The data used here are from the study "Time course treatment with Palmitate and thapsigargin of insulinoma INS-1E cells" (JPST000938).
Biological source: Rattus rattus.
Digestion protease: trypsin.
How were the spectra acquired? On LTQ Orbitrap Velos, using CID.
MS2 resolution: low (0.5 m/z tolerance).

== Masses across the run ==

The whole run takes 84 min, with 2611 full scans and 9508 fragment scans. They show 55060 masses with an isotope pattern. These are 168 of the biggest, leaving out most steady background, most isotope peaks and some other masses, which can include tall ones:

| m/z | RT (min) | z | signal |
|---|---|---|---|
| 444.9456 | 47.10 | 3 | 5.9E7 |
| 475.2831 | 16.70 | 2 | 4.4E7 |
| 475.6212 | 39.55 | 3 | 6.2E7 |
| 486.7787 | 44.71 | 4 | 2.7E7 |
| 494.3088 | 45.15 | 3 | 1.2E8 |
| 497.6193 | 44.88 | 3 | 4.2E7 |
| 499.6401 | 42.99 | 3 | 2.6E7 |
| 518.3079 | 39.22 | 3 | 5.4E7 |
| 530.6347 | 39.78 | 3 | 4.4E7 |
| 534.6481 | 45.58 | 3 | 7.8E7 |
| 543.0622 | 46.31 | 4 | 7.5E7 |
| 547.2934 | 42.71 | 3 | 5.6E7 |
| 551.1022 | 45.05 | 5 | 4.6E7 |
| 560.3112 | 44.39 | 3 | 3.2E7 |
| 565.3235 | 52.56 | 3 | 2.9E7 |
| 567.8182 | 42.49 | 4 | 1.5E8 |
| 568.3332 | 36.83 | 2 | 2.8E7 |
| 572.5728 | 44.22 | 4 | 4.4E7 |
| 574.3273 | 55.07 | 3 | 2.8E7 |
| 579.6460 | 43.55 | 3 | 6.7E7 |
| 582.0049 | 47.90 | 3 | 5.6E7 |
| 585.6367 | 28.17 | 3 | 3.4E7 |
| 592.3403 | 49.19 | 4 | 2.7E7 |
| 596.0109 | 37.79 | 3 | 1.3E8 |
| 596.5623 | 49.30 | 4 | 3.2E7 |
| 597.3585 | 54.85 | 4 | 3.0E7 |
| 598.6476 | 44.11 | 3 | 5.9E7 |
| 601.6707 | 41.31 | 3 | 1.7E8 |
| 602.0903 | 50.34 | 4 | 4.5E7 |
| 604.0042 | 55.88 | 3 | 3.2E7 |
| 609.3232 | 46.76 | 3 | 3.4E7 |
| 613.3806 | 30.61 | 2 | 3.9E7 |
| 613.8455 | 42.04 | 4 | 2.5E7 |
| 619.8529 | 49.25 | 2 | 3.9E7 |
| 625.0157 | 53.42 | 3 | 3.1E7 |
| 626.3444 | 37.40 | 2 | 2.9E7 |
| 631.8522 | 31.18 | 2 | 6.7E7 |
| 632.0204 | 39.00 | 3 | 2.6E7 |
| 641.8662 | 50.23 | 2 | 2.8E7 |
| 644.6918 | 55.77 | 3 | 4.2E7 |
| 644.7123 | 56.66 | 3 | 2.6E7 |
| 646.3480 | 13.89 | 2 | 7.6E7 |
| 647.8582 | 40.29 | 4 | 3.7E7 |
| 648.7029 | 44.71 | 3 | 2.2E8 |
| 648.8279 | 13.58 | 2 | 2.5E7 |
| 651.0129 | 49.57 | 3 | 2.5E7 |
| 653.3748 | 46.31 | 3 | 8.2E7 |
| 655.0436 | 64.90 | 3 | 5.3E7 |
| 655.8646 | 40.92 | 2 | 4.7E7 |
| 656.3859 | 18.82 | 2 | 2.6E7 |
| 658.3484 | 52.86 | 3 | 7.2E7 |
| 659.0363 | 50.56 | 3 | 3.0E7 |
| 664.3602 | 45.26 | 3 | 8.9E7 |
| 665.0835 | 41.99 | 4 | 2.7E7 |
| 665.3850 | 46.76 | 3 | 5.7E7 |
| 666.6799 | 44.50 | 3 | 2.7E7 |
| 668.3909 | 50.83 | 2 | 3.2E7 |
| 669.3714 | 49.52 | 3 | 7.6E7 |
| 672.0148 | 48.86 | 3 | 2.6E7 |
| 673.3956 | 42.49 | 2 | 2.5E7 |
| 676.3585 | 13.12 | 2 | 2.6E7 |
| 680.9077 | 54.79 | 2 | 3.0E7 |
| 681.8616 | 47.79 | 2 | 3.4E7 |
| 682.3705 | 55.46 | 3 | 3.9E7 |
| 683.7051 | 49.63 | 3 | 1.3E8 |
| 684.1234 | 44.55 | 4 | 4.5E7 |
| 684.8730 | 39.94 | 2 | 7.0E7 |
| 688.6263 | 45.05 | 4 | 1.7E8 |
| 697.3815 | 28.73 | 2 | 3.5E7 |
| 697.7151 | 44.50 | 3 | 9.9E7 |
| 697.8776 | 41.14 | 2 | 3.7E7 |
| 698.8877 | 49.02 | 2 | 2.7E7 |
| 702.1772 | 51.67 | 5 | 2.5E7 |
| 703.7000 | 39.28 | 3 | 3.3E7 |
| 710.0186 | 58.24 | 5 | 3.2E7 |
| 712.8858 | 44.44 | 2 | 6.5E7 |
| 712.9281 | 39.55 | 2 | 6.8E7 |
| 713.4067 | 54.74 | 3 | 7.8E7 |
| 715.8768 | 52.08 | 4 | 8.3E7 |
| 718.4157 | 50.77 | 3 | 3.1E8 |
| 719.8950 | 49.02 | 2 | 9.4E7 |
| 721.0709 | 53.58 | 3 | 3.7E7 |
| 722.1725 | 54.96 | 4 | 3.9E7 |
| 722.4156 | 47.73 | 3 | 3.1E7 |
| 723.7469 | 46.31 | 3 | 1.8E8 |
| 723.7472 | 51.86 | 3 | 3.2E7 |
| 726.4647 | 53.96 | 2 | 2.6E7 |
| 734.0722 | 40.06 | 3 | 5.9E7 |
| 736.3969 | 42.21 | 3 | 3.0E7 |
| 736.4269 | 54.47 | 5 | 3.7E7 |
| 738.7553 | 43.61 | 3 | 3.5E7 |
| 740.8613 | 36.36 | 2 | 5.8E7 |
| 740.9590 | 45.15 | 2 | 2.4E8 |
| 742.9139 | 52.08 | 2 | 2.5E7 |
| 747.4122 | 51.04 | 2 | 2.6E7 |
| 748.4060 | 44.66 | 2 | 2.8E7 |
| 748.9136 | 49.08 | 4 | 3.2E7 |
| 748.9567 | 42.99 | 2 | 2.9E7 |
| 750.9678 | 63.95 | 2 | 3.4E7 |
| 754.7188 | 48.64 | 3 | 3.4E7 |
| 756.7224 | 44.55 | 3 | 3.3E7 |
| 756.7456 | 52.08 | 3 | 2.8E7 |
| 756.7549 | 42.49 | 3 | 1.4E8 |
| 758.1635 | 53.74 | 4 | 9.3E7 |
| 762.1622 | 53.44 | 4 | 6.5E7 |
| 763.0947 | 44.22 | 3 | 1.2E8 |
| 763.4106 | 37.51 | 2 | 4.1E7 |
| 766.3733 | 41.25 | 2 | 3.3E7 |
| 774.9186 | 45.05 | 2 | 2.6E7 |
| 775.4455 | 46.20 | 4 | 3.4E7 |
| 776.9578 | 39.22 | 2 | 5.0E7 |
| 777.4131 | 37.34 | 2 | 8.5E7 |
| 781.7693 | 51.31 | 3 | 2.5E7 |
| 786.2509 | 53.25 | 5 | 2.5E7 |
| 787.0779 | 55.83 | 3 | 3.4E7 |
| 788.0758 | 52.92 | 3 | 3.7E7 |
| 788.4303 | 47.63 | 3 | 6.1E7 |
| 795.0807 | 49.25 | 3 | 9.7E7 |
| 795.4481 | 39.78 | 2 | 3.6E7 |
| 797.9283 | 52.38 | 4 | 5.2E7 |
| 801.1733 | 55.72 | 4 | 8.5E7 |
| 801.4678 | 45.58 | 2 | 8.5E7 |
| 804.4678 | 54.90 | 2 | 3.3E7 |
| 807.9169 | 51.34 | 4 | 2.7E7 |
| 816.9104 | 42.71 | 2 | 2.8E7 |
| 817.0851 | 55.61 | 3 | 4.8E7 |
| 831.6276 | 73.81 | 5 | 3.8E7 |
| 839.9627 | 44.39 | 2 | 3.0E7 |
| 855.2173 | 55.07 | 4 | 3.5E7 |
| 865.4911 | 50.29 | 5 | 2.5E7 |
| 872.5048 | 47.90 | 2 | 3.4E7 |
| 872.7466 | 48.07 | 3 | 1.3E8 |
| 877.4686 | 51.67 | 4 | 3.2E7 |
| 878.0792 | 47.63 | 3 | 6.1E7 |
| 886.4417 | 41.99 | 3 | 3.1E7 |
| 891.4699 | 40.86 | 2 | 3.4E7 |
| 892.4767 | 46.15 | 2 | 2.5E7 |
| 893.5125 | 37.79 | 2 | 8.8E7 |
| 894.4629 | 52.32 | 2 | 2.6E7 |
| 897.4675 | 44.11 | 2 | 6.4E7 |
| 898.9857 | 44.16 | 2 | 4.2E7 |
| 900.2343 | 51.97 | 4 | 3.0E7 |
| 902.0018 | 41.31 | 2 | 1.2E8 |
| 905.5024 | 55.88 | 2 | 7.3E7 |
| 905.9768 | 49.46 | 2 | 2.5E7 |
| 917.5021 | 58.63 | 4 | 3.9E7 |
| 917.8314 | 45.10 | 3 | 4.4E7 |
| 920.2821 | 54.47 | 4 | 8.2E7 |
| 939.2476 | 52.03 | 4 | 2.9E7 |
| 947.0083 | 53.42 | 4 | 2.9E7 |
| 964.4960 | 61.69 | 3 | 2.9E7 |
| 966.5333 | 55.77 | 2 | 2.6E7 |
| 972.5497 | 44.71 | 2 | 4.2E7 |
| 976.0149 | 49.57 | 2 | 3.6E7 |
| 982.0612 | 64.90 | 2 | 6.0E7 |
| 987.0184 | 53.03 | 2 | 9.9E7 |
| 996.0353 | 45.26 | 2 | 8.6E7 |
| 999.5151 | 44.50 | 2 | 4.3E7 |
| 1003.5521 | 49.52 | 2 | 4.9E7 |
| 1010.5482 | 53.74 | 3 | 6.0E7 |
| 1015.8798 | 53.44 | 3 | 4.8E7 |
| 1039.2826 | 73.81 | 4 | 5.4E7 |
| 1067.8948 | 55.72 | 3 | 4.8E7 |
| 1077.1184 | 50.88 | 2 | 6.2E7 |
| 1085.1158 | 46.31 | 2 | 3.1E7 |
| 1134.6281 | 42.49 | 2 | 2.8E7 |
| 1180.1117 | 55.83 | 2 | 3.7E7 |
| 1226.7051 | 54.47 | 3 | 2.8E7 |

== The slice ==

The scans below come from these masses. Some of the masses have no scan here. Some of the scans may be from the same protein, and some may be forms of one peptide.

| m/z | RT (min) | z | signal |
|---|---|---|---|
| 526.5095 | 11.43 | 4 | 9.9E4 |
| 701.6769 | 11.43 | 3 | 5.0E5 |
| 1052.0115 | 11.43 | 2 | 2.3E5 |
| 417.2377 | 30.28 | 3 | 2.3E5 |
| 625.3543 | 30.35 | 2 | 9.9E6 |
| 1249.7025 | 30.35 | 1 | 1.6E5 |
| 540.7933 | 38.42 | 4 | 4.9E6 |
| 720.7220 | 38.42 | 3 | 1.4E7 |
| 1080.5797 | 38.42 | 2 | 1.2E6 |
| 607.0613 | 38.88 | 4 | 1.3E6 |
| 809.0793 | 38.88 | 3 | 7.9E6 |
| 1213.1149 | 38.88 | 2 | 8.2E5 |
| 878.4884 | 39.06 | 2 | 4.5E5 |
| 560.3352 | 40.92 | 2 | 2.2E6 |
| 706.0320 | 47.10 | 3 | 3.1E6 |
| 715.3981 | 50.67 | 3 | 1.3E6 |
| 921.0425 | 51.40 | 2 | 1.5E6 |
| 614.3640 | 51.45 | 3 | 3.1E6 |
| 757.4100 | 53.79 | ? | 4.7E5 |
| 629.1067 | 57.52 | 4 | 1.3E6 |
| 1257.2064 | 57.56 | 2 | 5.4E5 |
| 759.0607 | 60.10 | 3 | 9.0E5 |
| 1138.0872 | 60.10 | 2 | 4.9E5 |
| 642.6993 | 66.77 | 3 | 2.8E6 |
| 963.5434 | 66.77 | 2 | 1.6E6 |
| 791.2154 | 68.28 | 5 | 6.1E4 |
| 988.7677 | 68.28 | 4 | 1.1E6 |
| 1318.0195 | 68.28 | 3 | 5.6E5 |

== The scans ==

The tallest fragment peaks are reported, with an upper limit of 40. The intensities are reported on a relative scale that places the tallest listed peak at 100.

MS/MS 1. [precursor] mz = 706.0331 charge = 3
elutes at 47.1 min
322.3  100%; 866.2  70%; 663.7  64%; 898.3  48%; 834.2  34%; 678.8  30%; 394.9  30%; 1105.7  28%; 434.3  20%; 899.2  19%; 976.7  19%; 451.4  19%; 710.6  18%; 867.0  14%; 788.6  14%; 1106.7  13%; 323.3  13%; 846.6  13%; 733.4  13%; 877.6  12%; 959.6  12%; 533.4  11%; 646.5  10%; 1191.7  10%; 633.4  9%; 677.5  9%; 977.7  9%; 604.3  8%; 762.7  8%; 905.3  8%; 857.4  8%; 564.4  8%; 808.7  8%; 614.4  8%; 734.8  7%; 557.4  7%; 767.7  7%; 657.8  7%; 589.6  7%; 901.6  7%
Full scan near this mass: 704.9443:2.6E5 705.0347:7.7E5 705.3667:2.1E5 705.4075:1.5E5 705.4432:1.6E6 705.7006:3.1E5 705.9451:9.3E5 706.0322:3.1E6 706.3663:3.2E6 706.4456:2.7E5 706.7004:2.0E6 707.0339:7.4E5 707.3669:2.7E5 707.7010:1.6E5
Call: [iTRAQ8plex]-IRVDIM[Oxidation]ENQIM[Oxidation]DFR
Probability: 0.90
Competing matches: none close
Annotation:
y2 322.3
b4^2 394.9
b5^2 451.4
b2-NH3 557.4
b7^2 589.6
b8^2 646.5
b9^2 710.6
b4 788.6
b12^2 898.3
b5 901.6

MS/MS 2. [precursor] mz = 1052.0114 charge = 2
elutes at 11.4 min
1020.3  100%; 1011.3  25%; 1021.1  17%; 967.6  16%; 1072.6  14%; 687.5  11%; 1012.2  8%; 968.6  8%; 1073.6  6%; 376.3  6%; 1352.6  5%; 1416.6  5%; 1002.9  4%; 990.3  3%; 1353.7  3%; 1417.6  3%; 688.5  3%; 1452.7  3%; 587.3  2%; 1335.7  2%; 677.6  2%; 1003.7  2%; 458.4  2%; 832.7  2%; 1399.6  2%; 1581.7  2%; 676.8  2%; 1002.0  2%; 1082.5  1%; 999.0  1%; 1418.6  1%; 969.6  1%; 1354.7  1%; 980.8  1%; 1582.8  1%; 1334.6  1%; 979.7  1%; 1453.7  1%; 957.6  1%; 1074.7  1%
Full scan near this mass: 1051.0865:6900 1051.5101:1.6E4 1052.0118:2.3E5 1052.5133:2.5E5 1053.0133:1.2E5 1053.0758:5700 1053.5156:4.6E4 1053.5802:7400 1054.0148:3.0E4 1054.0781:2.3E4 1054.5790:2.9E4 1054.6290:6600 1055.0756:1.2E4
Call: [iTRAQ8plex]-APVDNRDHNEEM[Oxidation]VTR
Probability: 0.90
Competing matches: none close
Annotation:
b1 376.3
b4 687.5
b4 iso1 688.5
b6 957.6
b7 1072.6
b7 iso1 1073.6
y11 1416.6
y11 iso1 1417.6
b10 1452.7
b10 iso1 1453.7

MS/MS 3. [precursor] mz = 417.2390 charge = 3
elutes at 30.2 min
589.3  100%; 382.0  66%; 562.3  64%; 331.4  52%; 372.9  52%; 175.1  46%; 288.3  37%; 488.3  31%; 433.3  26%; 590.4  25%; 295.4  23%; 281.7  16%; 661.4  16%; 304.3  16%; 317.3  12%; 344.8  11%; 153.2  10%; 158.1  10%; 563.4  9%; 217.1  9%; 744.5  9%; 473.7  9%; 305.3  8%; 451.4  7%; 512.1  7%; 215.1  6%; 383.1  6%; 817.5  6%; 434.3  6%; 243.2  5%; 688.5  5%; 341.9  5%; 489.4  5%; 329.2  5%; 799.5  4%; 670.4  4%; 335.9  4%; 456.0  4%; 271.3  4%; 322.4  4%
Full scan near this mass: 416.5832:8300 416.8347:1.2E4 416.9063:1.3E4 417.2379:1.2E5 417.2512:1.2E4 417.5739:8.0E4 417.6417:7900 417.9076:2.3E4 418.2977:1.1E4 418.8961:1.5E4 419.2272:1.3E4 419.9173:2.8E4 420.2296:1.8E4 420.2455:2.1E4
Call: [iTRAQ8plex]-QEVTALER
Probability: 0.99
Competing matches: none close
Annotation:
y1-NH3 158.1
y1 175.1
b1^2 217.1
b2^2 281.7
y5^2 295.4
y2 304.3
b3^2 331.4
y6^2 344.8
b4-H2O^2 372.9
b4^2 382.0
b1 433.3
b1 iso1 434.3
b6^2 473.7
y4 488.3
y4 iso1 489.4
b2 562.3
b2 iso1 563.4
y5 589.3
y5 iso1 590.4
b3 661.4
y6-H2O 670.4
y6 688.5
b4-H2O 744.5
y7-H2O 799.5
y7 817.5

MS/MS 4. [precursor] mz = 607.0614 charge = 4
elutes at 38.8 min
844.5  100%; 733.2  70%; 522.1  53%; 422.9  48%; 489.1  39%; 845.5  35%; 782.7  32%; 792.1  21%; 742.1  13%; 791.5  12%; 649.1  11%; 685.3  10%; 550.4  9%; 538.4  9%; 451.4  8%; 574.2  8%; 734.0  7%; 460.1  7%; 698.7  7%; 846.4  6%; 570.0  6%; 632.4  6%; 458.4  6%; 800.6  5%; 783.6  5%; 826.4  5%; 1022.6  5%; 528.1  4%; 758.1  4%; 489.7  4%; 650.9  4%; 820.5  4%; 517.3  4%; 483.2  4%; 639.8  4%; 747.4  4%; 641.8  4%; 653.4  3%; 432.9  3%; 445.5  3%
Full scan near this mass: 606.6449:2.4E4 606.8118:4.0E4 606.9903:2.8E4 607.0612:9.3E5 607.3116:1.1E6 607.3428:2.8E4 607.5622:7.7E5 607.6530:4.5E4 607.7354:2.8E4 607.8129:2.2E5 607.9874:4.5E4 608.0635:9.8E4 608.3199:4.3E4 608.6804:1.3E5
Call: [iTRAQ8plex]-ALRTDYNASVSVPDSSGPER
Probability: 0.99
Competing matches: none close
Annotation:
y8^2 422.9
y4 458.4
b7^2 570.0
y6 632.4
b9^2 649.1
b10^2 698.7
b11-H2O^2 733.2
b11^2 742.1
y7 747.4
b12-H2O^2 or y15^2 782.7
b12^2 791.5
y8-H2O 826.4
y8 844.5
y8 iso1 845.5

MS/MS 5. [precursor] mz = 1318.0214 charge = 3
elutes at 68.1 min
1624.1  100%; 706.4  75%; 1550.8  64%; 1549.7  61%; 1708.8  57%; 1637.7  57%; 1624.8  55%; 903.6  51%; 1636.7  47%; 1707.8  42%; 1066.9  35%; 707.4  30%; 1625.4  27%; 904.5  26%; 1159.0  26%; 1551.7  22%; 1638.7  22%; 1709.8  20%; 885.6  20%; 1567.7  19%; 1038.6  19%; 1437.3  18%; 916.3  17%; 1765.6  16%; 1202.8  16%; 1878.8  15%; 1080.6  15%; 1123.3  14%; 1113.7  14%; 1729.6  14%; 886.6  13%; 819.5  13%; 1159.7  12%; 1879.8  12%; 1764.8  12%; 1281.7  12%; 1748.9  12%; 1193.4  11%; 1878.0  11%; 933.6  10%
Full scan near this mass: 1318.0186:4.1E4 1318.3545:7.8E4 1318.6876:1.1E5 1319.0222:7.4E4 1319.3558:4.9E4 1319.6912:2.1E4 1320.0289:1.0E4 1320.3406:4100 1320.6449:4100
Call: [iTRAQ8plex]-NHFSIPISVFEGDTLLGIASPENEFNIPLASYR
Probability: 0.90
Competing matches: none close
Annotation:
y6 706.4
y6 iso1 707.4
y7 819.5
b5-H2O 885.6
b5-H2O iso1 886.6
b5 903.6
b5 iso1 904.5
y8 933.6
b17^2 1066.9
y9 1080.6
b7 1113.7
b18^2 1123.3
b19^2 1159.0
b20-H2O^2 1193.4
b9-H2O 1281.7
y13 1549.7
y13 iso1 1550.8
b26^2 1567.7
b27^2 1624.1
y30^2 1625.4
y14 1636.7
y14 iso1 1637.7
y15 1707.8
b30^2 1764.8
y17 1878.0
y17 iso1 1878.8

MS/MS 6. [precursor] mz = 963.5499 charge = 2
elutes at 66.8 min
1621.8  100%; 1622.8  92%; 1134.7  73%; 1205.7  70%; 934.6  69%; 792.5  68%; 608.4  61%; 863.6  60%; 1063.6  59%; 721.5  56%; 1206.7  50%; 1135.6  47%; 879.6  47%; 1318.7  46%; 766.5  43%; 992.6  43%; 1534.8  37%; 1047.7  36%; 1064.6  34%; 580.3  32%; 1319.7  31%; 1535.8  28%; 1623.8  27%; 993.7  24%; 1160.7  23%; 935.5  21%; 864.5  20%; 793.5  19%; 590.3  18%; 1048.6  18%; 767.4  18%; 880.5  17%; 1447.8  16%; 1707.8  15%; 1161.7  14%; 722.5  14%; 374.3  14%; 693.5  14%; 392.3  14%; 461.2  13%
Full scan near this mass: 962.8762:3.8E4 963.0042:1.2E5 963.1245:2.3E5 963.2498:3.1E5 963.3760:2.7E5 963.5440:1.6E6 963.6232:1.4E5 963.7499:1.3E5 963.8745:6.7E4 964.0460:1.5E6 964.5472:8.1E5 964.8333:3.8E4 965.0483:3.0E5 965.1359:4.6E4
Call: [iTRAQ8plex]-SSELAAALLSVYLER
Probability: 0.90
Competing matches: none close
Annotation:
b1 392.3
b2-H2O 461.2
y4 580.3
b3-H2O 590.3
b3 608.4
a4 693.5
b4 721.5
b4 iso1 722.5
y6 766.5
y6 iso1 767.4
b5 792.5
b5 iso1 793.5
b6 863.6
b6 iso1 864.5
y7 879.6
y7 iso1 880.5
b7 934.6
b7 iso1 935.5
y8 992.6
y8 iso1 993.7
b8 1047.7
b8 iso1 1048.6
y9 1063.6
y9 iso1 1064.6
y10 1134.7
y10 iso1 1135.6
b9 1160.7
b9 iso1 1161.7
y11 1205.7
y11 iso1 1206.7
y12 1318.7
y12 iso1 1319.7
y13 1447.8
y14 1534.8
y14 iso1 1535.8

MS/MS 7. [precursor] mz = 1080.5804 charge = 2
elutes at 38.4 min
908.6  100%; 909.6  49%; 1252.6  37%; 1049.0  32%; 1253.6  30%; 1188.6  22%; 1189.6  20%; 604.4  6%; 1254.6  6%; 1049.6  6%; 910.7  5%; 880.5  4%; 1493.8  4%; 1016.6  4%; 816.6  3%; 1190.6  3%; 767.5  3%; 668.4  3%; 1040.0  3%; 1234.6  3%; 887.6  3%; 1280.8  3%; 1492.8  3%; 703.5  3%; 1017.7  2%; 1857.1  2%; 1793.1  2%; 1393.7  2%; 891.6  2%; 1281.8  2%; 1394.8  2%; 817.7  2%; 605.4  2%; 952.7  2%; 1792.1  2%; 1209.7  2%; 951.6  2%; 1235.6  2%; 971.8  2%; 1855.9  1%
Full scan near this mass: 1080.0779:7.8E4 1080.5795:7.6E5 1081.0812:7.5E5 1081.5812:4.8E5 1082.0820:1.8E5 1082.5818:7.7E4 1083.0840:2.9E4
Call: [iTRAQ8plex]-TM[Oxidation]DVIAEGDPGFK[iTRAQ8plex]R
Probability: 0.90
Competing matches: none close
Annotation:
b3 668.4
b4 767.5
b5 880.5
y5-NH3 891.6
y5 908.6
y5 iso1 909.6
b6 951.6
y8 1209.7
b9-H2O 1234.6
b9 1252.6
b9 iso1 1253.6
y9 1280.8
y9 iso1 1281.8
y10 1393.7
y10 iso1 1394.8
y11 1492.8

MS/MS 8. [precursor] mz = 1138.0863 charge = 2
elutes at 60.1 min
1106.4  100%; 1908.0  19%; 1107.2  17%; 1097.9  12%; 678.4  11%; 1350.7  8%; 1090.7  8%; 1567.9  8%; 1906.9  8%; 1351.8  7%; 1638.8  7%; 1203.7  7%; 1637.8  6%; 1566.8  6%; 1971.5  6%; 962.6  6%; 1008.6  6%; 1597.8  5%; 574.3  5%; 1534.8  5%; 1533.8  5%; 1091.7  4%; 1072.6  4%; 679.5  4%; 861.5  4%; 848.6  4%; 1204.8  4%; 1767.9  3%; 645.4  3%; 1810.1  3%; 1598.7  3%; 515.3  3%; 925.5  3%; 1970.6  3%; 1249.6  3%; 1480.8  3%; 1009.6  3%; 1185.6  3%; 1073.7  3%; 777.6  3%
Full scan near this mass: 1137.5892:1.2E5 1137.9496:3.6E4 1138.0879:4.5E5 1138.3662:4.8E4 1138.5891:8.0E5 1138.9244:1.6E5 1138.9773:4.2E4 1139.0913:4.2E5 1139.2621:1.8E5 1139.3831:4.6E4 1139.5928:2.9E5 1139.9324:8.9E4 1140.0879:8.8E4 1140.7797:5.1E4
Call: [iTRAQ8plex]-GM[Oxidation]EASEFLQNAVYINLR
Probability: 0.99
Competing matches: none close
Annotation:
y4 515.3
y5 678.4
y5 iso1 679.5
y6 777.6
y7 848.6
b6 925.5
y8 962.6
y9 1090.7
y9 iso1 1091.7
b8 1185.6
y10 1203.7
y10 iso1 1204.8
y11 1350.7
y11 iso1 1351.8
b11-H2O 1480.8
y13 1566.8
b12 1597.8
b12 iso1 1598.7
y14 1637.8
y14 iso1 1638.8

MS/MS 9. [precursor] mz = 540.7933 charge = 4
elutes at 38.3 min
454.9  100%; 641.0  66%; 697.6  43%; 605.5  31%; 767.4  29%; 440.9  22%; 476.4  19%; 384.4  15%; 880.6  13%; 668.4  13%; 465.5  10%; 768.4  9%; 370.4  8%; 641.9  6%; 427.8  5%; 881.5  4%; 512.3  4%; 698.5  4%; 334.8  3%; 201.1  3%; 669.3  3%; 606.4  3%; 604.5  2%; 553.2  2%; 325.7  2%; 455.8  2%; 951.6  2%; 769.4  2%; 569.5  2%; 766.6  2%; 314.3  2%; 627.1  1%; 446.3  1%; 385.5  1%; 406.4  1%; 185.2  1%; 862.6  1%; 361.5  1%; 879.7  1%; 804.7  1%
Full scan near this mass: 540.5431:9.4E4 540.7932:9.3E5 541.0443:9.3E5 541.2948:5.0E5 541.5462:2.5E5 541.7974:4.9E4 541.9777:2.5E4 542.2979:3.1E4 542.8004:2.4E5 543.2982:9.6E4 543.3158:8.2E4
The same neutral mass as scan 7, at another charge and at about the same time. Shared peaks include scan 7's b3, b4, b5 and b6.
Call: [iTRAQ8plex]-TM[Oxidation]DVIAEGDPGFK[iTRAQ8plex]R
Probability: 0.99
Competing matches: none close
Annotation:
b3^2 334.8
b4^2 384.4
y9^3 427.8
b5^2 440.9
y5^2 454.9
y10^3 465.5
b6^2 476.4
y6^2 512.3
b2 553.2
y8^2 605.5
y9^2 641.0
b3 668.4
b3 iso1 669.3
y10^2 697.6
b4 767.4
b4 iso1 768.4
b5 880.6
b5 iso1 881.5
b6 951.6

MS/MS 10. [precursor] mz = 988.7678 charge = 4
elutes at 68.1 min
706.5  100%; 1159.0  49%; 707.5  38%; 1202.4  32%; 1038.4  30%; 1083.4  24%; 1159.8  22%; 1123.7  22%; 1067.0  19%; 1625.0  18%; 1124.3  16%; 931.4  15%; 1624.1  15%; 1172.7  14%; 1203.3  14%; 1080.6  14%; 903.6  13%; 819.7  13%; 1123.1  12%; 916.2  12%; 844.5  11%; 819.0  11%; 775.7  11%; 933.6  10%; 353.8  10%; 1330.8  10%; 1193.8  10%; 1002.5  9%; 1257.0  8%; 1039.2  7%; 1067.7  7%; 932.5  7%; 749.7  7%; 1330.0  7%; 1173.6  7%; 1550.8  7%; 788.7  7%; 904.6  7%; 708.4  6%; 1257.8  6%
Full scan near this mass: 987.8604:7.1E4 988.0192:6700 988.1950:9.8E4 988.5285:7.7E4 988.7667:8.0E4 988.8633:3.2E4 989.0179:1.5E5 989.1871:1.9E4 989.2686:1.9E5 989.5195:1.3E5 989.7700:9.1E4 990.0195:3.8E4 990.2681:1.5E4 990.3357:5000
The same neutral mass as scan 5, at another charge and at about the same time. Shared peaks include that scan's b5, b17^2, b18^2, b19^2, b27^2, y6, y8 and y9.
Call: [iTRAQ8plex]-NHFSIPISVFEGDTLLGIASPENEFNIPLASYR
Probability: 0.90
Competing matches: none close
Annotation:
y6^2 353.8
y6 706.5
y6 iso1 707.5
y13^2 775.7
b11^2 788.7
y14^2 819.0
b5 903.6
b5 iso1 904.6
b14-H2O^2 916.2
y8 933.6
b16^2 1038.4
b17^2 1067.0
y9 1080.6
b18^2 1123.1
b19^2 1159.0
a8 or y32-H2O^3 1172.7
b20^2 1202.4
b27^2 1624.1

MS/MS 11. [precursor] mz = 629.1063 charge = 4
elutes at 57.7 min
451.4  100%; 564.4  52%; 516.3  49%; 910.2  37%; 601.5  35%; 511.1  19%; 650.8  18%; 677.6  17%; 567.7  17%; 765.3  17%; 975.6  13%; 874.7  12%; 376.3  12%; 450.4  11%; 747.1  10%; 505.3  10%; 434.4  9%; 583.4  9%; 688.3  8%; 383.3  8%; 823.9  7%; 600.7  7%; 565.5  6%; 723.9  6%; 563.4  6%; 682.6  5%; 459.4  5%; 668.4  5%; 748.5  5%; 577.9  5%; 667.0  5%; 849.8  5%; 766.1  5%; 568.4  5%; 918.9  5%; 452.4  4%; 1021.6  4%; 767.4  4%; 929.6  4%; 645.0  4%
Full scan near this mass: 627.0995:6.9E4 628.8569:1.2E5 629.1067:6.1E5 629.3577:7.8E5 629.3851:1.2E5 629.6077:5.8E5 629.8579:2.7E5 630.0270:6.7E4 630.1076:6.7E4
Call: [iTRAQ8plex]-EALM[Oxidation]QQLNSESLTALLK[iTRAQ8plex]
Probability: 0.99
Competing matches: none close
Annotation:
b1 or y1-NH3 434.4
y1 451.4
y1 iso1 452.4
b2 505.3
y2 564.4
y2 iso1 565.5
b9^2 668.4
y3 677.6
b10-H2O^2 723.9
y11^2 747.1
y4 748.5
b4 765.3
y5 849.8
b14-H2O^2 910.2
b15^2 975.6
b6 1021.6

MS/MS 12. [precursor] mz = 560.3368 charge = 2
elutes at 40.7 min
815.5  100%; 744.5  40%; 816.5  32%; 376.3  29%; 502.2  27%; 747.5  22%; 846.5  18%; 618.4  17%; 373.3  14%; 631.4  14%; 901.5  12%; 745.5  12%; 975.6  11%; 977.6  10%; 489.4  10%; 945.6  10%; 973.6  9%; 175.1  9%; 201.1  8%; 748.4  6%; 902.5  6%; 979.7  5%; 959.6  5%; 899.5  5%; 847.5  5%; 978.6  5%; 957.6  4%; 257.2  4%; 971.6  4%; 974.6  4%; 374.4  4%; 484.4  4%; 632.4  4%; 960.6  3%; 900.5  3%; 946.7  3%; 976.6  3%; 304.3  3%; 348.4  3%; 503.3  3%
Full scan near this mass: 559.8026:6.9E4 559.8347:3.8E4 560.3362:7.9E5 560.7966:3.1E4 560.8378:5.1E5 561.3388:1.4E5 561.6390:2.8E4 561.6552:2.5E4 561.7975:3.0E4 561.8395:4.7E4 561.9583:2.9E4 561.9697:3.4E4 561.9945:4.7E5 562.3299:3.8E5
Call: [iTRAQ8plex]-ALEEVVR
Probability: 0.99
Competing matches: none close
Annotation:
y1 175.1
y2-NH3 257.2
a1 348.4
y3 373.3
y3 iso1 374.4
b1 376.3
y4-H2O 484.4
b2 489.4
y4 502.2
y4 iso1 503.3
b3 618.4
y5 631.4
y5 iso1 632.4
y6 744.5
y6 iso1 745.5
b4 747.5
b4 iso1 748.4
b5 846.5
b5 iso1 847.5
b6 945.6
b6 iso1 946.7

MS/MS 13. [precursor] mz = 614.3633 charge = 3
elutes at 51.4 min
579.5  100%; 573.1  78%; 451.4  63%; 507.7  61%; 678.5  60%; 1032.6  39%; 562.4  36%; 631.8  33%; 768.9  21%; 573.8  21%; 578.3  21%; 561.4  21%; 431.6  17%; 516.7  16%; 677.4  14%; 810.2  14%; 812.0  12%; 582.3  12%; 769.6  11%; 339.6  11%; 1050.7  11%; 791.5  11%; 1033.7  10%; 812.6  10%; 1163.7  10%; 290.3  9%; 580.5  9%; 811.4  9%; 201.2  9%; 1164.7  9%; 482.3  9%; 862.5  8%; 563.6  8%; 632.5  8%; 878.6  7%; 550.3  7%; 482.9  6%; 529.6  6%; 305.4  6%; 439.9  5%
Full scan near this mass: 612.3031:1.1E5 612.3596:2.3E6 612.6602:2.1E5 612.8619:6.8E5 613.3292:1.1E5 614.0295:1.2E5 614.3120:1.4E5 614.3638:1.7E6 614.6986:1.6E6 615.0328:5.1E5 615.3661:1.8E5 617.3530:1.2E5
Call: [iTRAQ8plex]-SVEEITSLVQK[iTRAQ8plex]
Probability: 0.99
Competing matches: none close
Annotation:
y2^2 290.3
b5^2 or y5-NH3^2 431.6
y5^2 439.9
y1 451.4
b6^2 482.3
y2-H2O 561.4
y2-NH3 562.4
y2 579.5
y2 iso1 580.5
b8^2 582.3
b9^2 631.8
y3 678.5
y4 791.5
b5 862.5
y5 878.6
b7-H2O 1032.6
b7-H2O iso1 1033.7
b7 1050.7
b8 1163.7
b8 iso1 1164.7

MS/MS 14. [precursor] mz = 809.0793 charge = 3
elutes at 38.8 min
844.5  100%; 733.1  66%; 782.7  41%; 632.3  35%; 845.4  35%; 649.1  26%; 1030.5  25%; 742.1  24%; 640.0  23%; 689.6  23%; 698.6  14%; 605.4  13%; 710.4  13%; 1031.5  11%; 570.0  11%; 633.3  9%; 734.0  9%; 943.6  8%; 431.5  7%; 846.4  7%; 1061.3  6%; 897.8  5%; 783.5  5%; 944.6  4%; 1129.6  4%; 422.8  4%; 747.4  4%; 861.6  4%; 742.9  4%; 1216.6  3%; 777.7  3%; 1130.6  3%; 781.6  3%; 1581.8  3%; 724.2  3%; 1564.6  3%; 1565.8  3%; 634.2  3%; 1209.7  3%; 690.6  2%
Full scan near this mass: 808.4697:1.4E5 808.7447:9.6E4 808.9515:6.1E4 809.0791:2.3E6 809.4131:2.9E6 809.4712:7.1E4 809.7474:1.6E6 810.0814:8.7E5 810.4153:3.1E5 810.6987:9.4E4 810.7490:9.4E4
Same neutral mass as scan 4, at another charge and at about the same time. Recurring here: that scan's b7^2, b9^2, b10^2, b11^2, y6, y7, y8 and y8^2.
Call: [iTRAQ8plex]-ALRTDYNASVSVPDSSGPER
Probability: 0.99
Competing matches: none close
Annotation:
y8^2 422.8
b5^2 431.5
b7^2 570.0
b8^2 605.4
y6 632.3
y6 iso1 633.3
b9^2 649.1
b10-H2O^2 689.6
b10^2 698.6
b11-H2O^2 733.1
b11^2 742.1
y7 747.4
b12-H2O^2 or y15^2 782.7
y8 844.5
y8 iso1 845.4
b5 861.6
b14^2 897.8
y9 943.6
y9 iso1 944.6
y10 1030.5
y10 iso1 1031.5
y11 1129.6
y11 iso1 1130.6
b8 1209.7
y12 1216.6
b12 1581.8

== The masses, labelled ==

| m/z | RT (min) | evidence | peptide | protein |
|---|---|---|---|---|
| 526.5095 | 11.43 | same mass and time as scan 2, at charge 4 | [iTRAQ8plex]-APVDNRDHNEEM[Oxidation]VTR | Chgb |
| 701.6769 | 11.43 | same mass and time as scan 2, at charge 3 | [iTRAQ8plex]-APVDNRDHNEEM[Oxidation]VTR | Chgb |
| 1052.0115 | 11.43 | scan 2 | [iTRAQ8plex]-APVDNRDHNEEM[Oxidation]VTR | Chgb |
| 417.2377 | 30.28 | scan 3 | [iTRAQ8plex]-QEVTALER | Fam114a2 |
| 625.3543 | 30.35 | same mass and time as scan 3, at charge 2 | [iTRAQ8plex]-QEVTALER | Fam114a2 |
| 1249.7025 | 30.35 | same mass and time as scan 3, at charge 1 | [iTRAQ8plex]-QEVTALER | Fam114a2 |
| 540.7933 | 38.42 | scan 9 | [iTRAQ8plex]-TM[Oxidation]DVIAEGDPGFK[iTRAQ8plex]R | Fam114a2 |
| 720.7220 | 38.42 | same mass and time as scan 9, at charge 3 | [iTRAQ8plex]-TM[Oxidation]DVIAEGDPGFK[iTRAQ8plex]R | Fam114a2 |
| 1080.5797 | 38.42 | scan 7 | [iTRAQ8plex]-TM[Oxidation]DVIAEGDPGFK[iTRAQ8plex]R | Fam114a2 |
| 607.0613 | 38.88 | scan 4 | [iTRAQ8plex]-ALRTDYNASVSVPDSSGPER | Hnrnpk |
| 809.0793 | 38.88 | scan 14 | [iTRAQ8plex]-ALRTDYNASVSVPDSSGPER | Hnrnpk |
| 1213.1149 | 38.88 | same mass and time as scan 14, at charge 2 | [iTRAQ8plex]-ALRTDYNASVSVPDSSGPER | Hnrnpk |
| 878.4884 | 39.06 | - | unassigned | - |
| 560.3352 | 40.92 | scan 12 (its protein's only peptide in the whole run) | [iTRAQ8plex]-ALEEVVR | Icoslg (rests on one peptide) |
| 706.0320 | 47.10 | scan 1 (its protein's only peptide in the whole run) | [iTRAQ8plex]-IRVDIM[Oxidation]ENQIM[Oxidation]DFR | Gstm5 (rests on one peptide) |
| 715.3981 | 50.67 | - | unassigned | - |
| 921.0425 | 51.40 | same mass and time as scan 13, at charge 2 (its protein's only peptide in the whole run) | [iTRAQ8plex]-SVEEITSLVQK[iTRAQ8plex] | Mrpl43 (rests on one peptide) |
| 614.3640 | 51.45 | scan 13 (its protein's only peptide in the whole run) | [iTRAQ8plex]-SVEEITSLVQK[iTRAQ8plex] | Mrpl43 (rests on one peptide) |
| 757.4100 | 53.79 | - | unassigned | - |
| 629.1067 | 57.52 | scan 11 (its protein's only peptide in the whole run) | [iTRAQ8plex]-EALM[Oxidation]QQLNSESLTALLK[iTRAQ8plex] | Pex3 (rests on one peptide) |
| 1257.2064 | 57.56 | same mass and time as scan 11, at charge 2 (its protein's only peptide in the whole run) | [iTRAQ8plex]-EALM[Oxidation]QQLNSESLTALLK[iTRAQ8plex] | Pex3 (rests on one peptide) |
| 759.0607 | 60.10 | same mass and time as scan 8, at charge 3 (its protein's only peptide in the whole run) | [iTRAQ8plex]-GM[Oxidation]EASEFLQNAVYINLR | Trappc9 (rests on one peptide) |
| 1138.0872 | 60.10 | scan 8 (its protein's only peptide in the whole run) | [iTRAQ8plex]-GM[Oxidation]EASEFLQNAVYINLR | Trappc9 (rests on one peptide) |
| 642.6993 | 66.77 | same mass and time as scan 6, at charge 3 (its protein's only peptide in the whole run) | [iTRAQ8plex]-SSELAAALLSVYLER | Esyt1 (rests on one peptide) |
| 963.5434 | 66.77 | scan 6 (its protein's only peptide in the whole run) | [iTRAQ8plex]-SSELAAALLSVYLER | Esyt1 (rests on one peptide) |
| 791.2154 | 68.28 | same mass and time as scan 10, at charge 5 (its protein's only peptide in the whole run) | [iTRAQ8plex]-NHFSIPISVFEGDTLLGIASPENEFNIPLASYR | Vps13a (rests on one peptide) |
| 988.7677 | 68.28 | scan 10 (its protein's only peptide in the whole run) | [iTRAQ8plex]-NHFSIPISVFEGDTLLGIASPENEFNIPLASYR | Vps13a (rests on one peptide) |
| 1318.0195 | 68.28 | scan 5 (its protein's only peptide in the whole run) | [iTRAQ8plex]-NHFSIPISVFEGDTLLGIASPENEFNIPLASYR | Vps13a (rests on one peptide) |

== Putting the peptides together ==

- Scans 3, 7 and 9: 2 peptides of Family with sequence similarity 114, member A2 (Fam114a2, A0ABK0LAK6, Rattus norvegicus). These scans cover residues 182-195 and 404-411 of its 499 residues.